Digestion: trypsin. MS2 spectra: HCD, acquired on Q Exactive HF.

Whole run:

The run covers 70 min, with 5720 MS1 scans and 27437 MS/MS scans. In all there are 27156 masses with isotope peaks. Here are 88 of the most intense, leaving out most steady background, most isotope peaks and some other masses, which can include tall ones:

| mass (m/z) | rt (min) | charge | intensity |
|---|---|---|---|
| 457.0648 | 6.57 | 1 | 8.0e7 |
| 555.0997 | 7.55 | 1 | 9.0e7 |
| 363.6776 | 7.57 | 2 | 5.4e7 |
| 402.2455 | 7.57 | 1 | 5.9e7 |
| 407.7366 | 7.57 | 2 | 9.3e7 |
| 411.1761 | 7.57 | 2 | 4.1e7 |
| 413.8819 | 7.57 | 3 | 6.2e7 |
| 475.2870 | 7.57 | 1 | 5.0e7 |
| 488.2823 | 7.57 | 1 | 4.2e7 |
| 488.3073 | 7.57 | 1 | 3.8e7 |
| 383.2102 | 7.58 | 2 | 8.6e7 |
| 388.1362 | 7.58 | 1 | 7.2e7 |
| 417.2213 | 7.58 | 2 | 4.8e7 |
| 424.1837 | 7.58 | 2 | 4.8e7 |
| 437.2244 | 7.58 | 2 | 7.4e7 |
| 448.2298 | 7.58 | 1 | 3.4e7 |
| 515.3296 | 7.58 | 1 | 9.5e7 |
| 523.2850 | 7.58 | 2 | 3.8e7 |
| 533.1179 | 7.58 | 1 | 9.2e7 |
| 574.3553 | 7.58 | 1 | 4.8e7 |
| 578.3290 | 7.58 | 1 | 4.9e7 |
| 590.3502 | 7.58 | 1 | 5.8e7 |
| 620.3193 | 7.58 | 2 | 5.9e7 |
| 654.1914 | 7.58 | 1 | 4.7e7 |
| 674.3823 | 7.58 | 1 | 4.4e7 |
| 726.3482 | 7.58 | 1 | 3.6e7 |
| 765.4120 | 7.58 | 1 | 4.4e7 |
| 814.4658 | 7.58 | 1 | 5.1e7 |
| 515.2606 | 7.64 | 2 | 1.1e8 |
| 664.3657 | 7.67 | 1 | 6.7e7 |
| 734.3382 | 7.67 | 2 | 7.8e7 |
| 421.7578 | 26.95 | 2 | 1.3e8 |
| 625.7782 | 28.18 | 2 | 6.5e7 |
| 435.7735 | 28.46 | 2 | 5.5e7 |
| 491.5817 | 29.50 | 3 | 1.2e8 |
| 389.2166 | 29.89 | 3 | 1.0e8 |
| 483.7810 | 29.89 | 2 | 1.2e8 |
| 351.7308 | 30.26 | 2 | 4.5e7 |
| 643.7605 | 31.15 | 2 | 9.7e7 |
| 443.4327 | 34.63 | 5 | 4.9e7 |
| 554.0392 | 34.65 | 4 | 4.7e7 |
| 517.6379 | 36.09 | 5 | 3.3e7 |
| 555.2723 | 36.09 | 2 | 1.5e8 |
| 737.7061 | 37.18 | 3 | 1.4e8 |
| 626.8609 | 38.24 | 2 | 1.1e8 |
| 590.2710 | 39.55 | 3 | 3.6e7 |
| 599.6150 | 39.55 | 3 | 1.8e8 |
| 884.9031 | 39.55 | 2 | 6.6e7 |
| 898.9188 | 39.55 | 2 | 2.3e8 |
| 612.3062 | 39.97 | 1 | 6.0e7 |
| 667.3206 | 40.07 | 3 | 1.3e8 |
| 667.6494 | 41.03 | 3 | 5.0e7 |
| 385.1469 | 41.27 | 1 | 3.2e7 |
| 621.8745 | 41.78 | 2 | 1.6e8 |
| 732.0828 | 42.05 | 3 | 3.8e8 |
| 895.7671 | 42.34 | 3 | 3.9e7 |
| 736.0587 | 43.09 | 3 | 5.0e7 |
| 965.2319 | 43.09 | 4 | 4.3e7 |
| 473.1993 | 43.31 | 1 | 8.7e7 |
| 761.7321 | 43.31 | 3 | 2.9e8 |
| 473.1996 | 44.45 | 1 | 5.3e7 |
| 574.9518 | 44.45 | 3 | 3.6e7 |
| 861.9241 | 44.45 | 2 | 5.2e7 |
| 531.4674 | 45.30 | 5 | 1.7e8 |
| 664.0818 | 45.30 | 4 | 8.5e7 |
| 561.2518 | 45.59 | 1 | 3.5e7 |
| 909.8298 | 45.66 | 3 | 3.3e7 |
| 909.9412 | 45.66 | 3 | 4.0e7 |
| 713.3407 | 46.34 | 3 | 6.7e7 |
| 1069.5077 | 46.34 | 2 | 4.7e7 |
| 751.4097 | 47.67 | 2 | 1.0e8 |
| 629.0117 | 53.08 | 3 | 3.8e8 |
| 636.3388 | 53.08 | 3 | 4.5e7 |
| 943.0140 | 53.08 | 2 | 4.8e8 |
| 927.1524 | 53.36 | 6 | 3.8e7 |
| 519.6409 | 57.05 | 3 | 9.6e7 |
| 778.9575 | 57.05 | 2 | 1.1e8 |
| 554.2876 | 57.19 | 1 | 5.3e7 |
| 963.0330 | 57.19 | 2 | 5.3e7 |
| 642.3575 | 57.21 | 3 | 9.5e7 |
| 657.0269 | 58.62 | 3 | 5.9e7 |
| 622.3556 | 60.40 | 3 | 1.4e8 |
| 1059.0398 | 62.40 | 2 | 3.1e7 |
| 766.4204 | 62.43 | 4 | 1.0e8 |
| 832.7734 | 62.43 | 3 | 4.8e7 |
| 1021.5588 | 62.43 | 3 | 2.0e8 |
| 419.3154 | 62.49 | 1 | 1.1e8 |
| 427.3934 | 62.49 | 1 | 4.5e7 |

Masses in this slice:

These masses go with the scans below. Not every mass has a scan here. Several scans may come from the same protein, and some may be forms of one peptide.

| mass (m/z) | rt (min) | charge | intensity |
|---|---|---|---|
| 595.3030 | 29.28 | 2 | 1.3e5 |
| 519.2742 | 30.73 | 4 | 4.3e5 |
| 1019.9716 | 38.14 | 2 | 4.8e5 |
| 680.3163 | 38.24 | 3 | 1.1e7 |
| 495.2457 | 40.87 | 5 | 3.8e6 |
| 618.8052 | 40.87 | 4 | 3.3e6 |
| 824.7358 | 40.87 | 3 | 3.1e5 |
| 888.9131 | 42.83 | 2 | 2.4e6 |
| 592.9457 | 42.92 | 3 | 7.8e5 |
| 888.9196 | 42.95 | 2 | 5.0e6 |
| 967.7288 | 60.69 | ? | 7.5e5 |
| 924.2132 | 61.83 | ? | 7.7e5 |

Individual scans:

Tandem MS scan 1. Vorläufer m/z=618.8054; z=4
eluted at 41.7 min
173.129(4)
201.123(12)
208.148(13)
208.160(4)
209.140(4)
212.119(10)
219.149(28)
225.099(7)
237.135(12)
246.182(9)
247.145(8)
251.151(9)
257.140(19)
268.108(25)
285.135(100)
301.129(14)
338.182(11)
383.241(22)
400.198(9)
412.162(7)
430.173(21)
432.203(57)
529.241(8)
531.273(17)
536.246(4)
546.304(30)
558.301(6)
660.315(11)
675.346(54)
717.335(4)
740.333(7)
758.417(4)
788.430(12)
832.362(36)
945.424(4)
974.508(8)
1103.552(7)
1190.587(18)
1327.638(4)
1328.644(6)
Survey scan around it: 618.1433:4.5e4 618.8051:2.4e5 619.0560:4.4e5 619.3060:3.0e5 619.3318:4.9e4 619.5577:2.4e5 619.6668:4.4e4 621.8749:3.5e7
Proposed sequence: FHFVEGDISIHSEWIEYHVK
Estimated probability: 99%
Interpreted peaks: 173.13 -> int(IS-28); 201.12 -> int(IS); 209.14 -> int(HV-28); 219.15 -> int(FV-28); 225.10 -> int(HS); 237.14 -> int(HV); 246.18 -> y_2; 247.15 -> int(FV); 251.15 -> int(IH); 257.14 -> a_2; 285.14 -> b_2; 301.13 -> int(YH); 338.18 -> int(SIH); 383.24 -> y_3; 400.20 -> int(YHV); 412.16 -> int(EYH-18); 430.17 -> int(EYH); 432.20 -> b_3; 529.24 -> int(EYHV); 531.27 -> b_4; 546.30 -> y_4; 660.32 -> b_5; 675.35 -> y_5; 717.34 -> b_6; 788.43 -> y_6; 832.36 -> b_7; 974.51 -> y_7; 1103.55 -> y_8; 1190.59 -> y_9; 1327.64 -> y_10; 1328.64 -> y_10 M+1

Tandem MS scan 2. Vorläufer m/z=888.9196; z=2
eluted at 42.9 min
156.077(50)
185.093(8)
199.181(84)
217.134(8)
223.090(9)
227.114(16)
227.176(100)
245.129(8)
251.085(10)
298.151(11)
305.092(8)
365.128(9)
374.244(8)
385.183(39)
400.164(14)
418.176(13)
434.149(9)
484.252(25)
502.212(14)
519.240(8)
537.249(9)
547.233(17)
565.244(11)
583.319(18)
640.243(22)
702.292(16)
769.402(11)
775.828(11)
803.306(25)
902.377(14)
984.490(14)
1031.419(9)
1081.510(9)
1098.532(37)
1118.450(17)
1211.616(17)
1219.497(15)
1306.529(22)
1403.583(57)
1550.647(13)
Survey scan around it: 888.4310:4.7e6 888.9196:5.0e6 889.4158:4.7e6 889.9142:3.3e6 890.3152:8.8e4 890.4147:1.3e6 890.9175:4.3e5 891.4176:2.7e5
Proposed sequence: IIFPSTSEVYGMCSDK
Estimated probability: 90%
Interpreted peaks: 185.09 -> int(PS); 199.18 -> a_2; 217.13 -> int(FP-28); 227.18 -> b_2; 245.13 -> int(FP); 374.24 -> b_3; 502.21 -> int(PSTSE); 640.24 -> y_6; 702.29 -> y_13^2+; 775.83 -> y_14^2+; 803.31 -> y_7; 902.38 -> y_8; 1031.42 -> y_9; 1118.45 -> y_10; 1219.50 -> y_11; 1306.53 -> y_12; 1403.58 -> y_13; 1550.65 -> y_14

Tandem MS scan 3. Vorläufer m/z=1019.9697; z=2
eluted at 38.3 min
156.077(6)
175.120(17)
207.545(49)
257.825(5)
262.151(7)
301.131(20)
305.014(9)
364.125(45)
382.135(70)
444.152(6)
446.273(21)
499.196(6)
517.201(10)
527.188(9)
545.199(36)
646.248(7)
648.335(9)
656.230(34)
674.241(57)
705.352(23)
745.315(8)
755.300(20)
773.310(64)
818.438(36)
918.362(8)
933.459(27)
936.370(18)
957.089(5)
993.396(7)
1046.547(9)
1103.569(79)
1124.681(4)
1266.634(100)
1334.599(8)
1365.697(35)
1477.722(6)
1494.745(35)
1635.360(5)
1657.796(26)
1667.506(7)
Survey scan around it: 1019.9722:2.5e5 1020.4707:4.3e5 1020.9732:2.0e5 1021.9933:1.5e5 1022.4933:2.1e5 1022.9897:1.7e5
Proposed sequence: EDHYEVYGLDIGSDAISR
Estimated probability: 99%
Interpreted peaks: 175.12 -> y_1; 262.15 -> y_2; 301.13 -> int(HY); 364.13 -> b_3-18; 382.14 -> b_3; 446.27 -> y_4; 517.20 -> a_4; 527.19 -> b_4-18; 545.20 -> b_4; 646.25 -> a_5; 648.34 -> y_6; 656.23 -> b_5-18; 674.24 -> b_5; 705.35 -> y_7; 745.32 -> a_6; 755.30 -> b_6-18; 773.31 -> b_6; 818.44 -> y_8; 918.36 -> b_7-18; 933.46 -> y_9; 936.37 -> b_7; 993.40 -> b_8; 1046.55 -> y_10; 1103.57 -> y_11; 1266.63 -> y_12; 1334.60 -> b_11; 1365.70 -> y_13; 1477.72 -> y_14-17; 1494.75 -> y_14; 1657.80 -> y_15

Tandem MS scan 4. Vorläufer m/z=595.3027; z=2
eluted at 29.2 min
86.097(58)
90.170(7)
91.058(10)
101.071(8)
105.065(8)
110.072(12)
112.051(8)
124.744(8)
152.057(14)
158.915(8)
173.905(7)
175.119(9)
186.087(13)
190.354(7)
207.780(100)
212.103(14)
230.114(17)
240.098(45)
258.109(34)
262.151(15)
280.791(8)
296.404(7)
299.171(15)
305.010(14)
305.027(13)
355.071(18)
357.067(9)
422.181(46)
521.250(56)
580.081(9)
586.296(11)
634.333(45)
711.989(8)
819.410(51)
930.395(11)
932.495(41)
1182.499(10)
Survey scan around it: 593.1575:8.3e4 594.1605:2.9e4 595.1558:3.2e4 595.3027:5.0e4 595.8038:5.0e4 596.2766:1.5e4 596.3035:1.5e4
Proposed sequence: QEIGQIVGCSR
Estimated probability: 99%
Interpreted peaks: 86.10 -> immonium L/I; 101.07 -> a_1; 175.12 -> y_1; 186.09 -> int(GQ); 230.11 -> a_2; 240.10 -> b_2-18; 258.11 -> b_2; 262.15 -> y_2; 299.17 -> int(IGQ); 422.18 -> y_4; 521.25 -> y_5; 586.30 -> p-18^2+; 634.33 -> y_6; 819.41 -> y_8; 932.50 -> y_9

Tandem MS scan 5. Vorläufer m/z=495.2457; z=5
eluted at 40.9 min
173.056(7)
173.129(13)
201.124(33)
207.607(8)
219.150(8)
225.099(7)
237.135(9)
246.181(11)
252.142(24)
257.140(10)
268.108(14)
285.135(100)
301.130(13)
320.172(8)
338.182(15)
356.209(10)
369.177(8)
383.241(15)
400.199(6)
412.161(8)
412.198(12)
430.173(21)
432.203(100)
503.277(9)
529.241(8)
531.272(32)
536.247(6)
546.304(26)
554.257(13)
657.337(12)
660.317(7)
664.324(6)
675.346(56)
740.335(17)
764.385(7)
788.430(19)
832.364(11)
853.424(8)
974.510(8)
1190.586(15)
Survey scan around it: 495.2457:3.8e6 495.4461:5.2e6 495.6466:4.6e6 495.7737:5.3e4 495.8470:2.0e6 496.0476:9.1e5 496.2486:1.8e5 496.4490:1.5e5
Same neutral mass as scan 1, at another charge. Recurring here: that scan's b_7, y_2, y_3, y_4, y_5, y_6, y_7 and y_9.
Proposed sequence: FHFVEGDISIHSEWIEYHVK
Estimated probability: 99%
Interpreted peaks: 173.06 -> int(GD); 173.13 -> int(IS-28); 201.12 -> int(IS); 225.10 -> int(HS); 237.14 -> int(HV); 246.18 -> y_2; 257.14 -> a_2; 285.14 -> b_2; 301.13 -> int(YH); 320.17 -> int(SIH-18); 338.18 -> int(SIH); 383.24 -> y_3; 400.20 -> int(YHV); 412.16 -> int(EYH-18); 430.17 -> int(EYH); 432.20 -> b_3; 503.28 -> a_4; 529.24 -> int(EYHV); 531.27 -> b_4; 546.30 -> y_4; 657.34 -> y_5-18; 660.32 -> b_5; 664.32 -> y_10^2+; 675.35 -> y_5; 764.39 -> y_12^2+; 788.43 -> y_6; 832.36 -> b_7; 974.51 -> y_7; 1190.59 -> y_9

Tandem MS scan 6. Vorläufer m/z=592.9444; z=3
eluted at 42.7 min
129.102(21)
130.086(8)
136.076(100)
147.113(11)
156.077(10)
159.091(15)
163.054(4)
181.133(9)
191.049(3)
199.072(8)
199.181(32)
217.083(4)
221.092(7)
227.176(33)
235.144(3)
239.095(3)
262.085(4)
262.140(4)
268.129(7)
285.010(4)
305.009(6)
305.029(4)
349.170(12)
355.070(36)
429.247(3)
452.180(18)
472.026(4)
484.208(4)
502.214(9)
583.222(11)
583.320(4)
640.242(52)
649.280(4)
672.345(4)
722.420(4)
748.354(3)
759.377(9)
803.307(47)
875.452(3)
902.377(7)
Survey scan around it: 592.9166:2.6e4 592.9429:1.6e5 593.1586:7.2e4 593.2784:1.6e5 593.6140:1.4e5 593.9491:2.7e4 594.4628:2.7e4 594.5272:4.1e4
Same neutral mass as scan 2, in a different charge state and at about the same time. The peaks in common include scan 2's b_2, y_6, y_7 and y_8.
Proposed sequence: IIFPSTSEVYGMCSDK
Estimated probability: 99%
Interpreted peaks: 129.10 -> y_1-18; 130.09 -> y_1-17; 136.08 -> immonium Y; 147.11 -> y_1; 163.05 -> int(CS-28); 191.05 -> int(CS); 199.07 -> int(SE-18); 199.18 -> a_2; 217.08 -> int(SE); 221.09 -> int(YG); 227.18 -> b_2; 262.14 -> y_2; 349.17 -> y_3; 452.18 -> y_4; 502.21 -> int(PSTSE); 583.22 -> y_5; 640.24 -> y_6; 803.31 -> y_7; 875.45 -> b_8; 902.38 -> y_8

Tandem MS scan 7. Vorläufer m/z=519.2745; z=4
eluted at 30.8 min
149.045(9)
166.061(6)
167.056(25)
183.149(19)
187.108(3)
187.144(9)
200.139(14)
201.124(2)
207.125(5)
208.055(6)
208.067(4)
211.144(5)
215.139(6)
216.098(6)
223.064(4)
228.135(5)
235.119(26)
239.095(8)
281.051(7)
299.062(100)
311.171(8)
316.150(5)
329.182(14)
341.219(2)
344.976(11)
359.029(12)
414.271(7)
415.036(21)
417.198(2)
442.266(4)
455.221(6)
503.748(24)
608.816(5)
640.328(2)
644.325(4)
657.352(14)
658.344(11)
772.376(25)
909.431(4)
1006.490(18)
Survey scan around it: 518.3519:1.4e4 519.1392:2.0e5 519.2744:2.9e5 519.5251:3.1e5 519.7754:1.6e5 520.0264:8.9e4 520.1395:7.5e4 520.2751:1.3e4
Proposed sequence: ITNITDVTPIPHN(deam)GCRPPK
Estimated probability: 99%
Interpreted peaks: 187.14 -> a_2; 215.14 -> b_2; 311.17 -> b_3-18; 316.15 -> int(TDV); 329.18 -> b_3; 341.22 -> y_3; 414.27 -> a_4; 417.20 -> int(TDVT); 442.27 -> b_4; 455.22 -> y_8^2+; 503.75 -> y_9^2+; 608.82 -> y_11^2+; 640.33 -> b_6-18; 657.35 -> y_6; 658.34 -> b_6; 772.38 -> y_7; 909.43 -> y_8; 1006.49 -> y_9

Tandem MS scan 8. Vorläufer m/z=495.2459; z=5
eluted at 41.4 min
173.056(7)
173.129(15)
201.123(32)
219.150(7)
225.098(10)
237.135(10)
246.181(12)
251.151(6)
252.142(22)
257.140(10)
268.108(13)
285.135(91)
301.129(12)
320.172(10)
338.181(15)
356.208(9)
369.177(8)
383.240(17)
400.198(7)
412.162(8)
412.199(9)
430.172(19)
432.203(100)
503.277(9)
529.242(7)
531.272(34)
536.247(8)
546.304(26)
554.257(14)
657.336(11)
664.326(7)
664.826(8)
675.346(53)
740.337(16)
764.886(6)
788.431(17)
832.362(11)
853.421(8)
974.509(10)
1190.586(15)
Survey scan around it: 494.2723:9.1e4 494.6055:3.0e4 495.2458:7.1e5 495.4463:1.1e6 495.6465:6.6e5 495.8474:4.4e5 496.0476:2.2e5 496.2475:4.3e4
Same neutral mass as scan 1, in a different charge state and at about the same time. The peaks in common include scan 1's b_7, y_2, y_3, y_4, y_5, y_6, y_7 and y_9.
Proposed sequence: FHFVEGDISIHSEWIEYHVK
Estimated probability: 99%
Interpreted peaks: 173.06 -> int(GD); 173.13 -> int(IS-28); 201.12 -> int(IS); 225.10 -> int(HS); 237.14 -> int(HV); 246.18 -> y_2; 251.15 -> int(IH); 257.14 -> a_2; 285.14 -> b_2; 301.13 -> int(YH); 320.17 -> int(SIH-18); 338.18 -> int(SIH); 383.24 -> y_3; 400.20 -> int(YHV); 412.16 -> int(EYH-18); 430.17 -> int(EYH); 432.20 -> b_3; 503.28 -> a_4; 529.24 -> int(EYHV); 531.27 -> b_4; 546.30 -> y_4; 657.34 -> y_5-18; 664.33 -> y_10^2+; 664.83 -> y_10^2+ M+1; 675.35 -> y_5; 788.43 -> y_6; 832.36 -> b_7; 974.51 -> y_7; 1190.59 -> y_9

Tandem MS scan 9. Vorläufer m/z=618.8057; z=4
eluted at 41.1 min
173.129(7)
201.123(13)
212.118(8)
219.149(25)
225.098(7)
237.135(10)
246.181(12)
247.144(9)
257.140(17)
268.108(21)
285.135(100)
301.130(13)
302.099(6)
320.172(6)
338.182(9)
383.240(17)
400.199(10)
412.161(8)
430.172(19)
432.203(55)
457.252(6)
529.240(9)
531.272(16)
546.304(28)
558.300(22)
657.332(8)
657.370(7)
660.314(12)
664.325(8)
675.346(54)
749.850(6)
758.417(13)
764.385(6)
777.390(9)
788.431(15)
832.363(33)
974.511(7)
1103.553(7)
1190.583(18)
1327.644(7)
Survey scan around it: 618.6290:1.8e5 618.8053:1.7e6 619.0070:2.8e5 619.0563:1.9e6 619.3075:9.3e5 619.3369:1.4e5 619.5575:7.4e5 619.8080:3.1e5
The same neutral mass as scan 8, at another charge and at about the same time. The peaks in common include that scan's y_2, y_3, y_4, y_5, y_6, y_7, y_9 and y_10^2+.
Proposed sequence: FHFVEGDISIHSEWIEYHVK
Estimated probability: 99%
Interpreted peaks: 173.13 -> int(IS-28); 201.12 -> int(IS); 219.15 -> int(FV-28); 225.10 -> int(HS); 237.14 -> int(HV); 246.18 -> y_2; 247.14 -> int(FV); 257.14 -> a_2; 285.14 -> b_2; 301.13 -> int(YH); 302.10 -> int(EGD); 320.17 -> int(SIH-18); 338.18 -> int(SIH); 383.24 -> y_3; 400.20 -> int(YHV); 412.16 -> int(EYH-18); 430.17 -> int(EYH); 432.20 -> b_3; 529.24 -> int(EYHV); 531.27 -> b_4; 546.30 -> y_4; 657.33 -> y_5-18; 660.31 -> b_5; 664.33 -> y_10^2+; 675.35 -> y_5; 749.85 -> b_13^2+; 764.39 -> y_12^2+; 788.43 -> y_6; 832.36 -> b_7; 974.51 -> y_7; 1103.55 -> y_8; 1190.58 -> y_9; 1327.64 -> y_10

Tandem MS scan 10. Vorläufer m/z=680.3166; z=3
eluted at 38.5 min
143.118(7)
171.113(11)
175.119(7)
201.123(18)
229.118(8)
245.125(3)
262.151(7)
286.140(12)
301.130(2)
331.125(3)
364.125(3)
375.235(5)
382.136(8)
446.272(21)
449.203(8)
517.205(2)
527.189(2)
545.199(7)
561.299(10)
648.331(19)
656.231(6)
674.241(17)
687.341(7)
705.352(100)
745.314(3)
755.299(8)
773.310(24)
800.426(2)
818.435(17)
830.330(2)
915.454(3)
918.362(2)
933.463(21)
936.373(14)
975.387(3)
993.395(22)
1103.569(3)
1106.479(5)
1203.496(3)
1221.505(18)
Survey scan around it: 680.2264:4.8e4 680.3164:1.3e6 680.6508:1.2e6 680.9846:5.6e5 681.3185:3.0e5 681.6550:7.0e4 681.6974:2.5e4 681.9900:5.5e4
Same neutral mass as scan 3, at another charge and at about the same time. Shared peaks include that scan's y_1, y_2, y_4, y_6, y_7, y_8, y_9 and y_11.
Proposed sequence: EDHYEVYGLDIGSDAISR
Estimated probability: 99%
Interpreted peaks: 143.12 -> int(GL-28); 171.11 -> int(GL); 175.12 -> y_1; 201.12 -> int(IS); 229.12 -> int(EV); 245.13 -> y_2-17; 262.15 -> y_2; 286.14 -> int(GLD); 301.13 -> int(HY); 331.13 -> int(GSDA); 364.13 -> b_3-18; 375.24 -> y_3; 382.14 -> b_3; 446.27 -> y_4; 449.20 -> int(EVYG); 517.21 -> a_4; 527.19 -> b_4-18; 545.20 -> b_4; 561.30 -> y_5; 648.33 -> y_6; 656.23 -> b_5-18; 674.24 -> b_5; 687.34 -> y_7-18; 705.35 -> y_7; 745.31 -> a_6; 755.30 -> b_6-18; 773.31 -> b_6; 800.43 -> y_8-18; 818.44 -> y_8; 915.45 -> y_9-18; 918.36 -> b_7-18; 933.46 -> y_9; 936.37 -> b_7; 975.39 -> b_8-18; 993.40 -> b_8; 1103.57 -> y_11; 1106.48 -> b_9; 1203.50 -> b_10-18; 1221.51 -> b_10

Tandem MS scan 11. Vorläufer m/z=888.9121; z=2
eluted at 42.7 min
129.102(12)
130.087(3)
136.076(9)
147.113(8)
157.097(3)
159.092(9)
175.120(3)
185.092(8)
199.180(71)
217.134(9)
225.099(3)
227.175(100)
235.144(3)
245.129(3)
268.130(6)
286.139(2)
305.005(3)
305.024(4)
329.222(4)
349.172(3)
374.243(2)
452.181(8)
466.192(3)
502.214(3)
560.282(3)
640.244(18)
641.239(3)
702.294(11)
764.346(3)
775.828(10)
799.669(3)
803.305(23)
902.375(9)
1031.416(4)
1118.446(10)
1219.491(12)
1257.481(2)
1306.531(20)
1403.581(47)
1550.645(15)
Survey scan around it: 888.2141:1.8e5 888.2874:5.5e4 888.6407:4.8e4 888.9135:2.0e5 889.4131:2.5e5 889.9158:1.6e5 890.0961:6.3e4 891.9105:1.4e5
Same neutral mass as scan 6, at another charge and at about the same time. Recurring here: scan 6's b_2, y_1, y_3, y_4, y_6, y_7 and y_8.
Proposed sequence: IIFPSTSEVYGMCSDK
Estimated probability: 99%
Interpreted peaks: 129.10 -> y_1-18; 130.09 -> y_1-17; 136.08 -> immonium Y; 147.11 -> y_1; 157.10 -> int(PS-28); 185.09 -> int(PS); 199.18 -> a_2; 217.13 -> int(FP-28); 227.18 -> b_2; 245.13 -> int(FP); 268.13 -> int(PST-18); 286.14 -> int(PST); 349.17 -> y_3; 374.24 -> b_3; 452.18 -> y_4; 502.21 -> int(PSTSE); 640.24 -> y_6; 702.29 -> y_13^2+; 775.83 -> y_14^2+; 803.31 -> y_7; 902.38 -> y_8; 1031.42 -> y_9; 1118.45 -> y_10; 1219.49 -> y_11; 1306.53 -> y_12; 1403.58 -> y_13; 1550.65 -> y_14

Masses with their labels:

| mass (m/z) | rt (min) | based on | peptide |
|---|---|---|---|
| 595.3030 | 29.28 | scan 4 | QEIGQIVGCSR |
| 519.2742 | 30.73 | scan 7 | ITNITDVTPIPHN(deam)GCRPPK |
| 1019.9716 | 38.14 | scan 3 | EDHYEVYGLDIGSDAISR |
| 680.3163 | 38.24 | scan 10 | EDHYEVYGLDIGSDAISR |
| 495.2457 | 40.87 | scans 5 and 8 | FHFVEGDISIHSEWIEYHVK |
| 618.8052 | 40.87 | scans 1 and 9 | FHFVEGDISIHSEWIEYHVK |
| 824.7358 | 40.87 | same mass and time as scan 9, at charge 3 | FHFVEGDISIHSEWIEYHVK |
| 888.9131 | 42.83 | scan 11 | IIFPSTSEVYGMCSDK |
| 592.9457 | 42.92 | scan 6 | IIFPSTSEVYGMCSDK |
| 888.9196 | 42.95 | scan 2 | IIFPSTSEVYGMCSDK |
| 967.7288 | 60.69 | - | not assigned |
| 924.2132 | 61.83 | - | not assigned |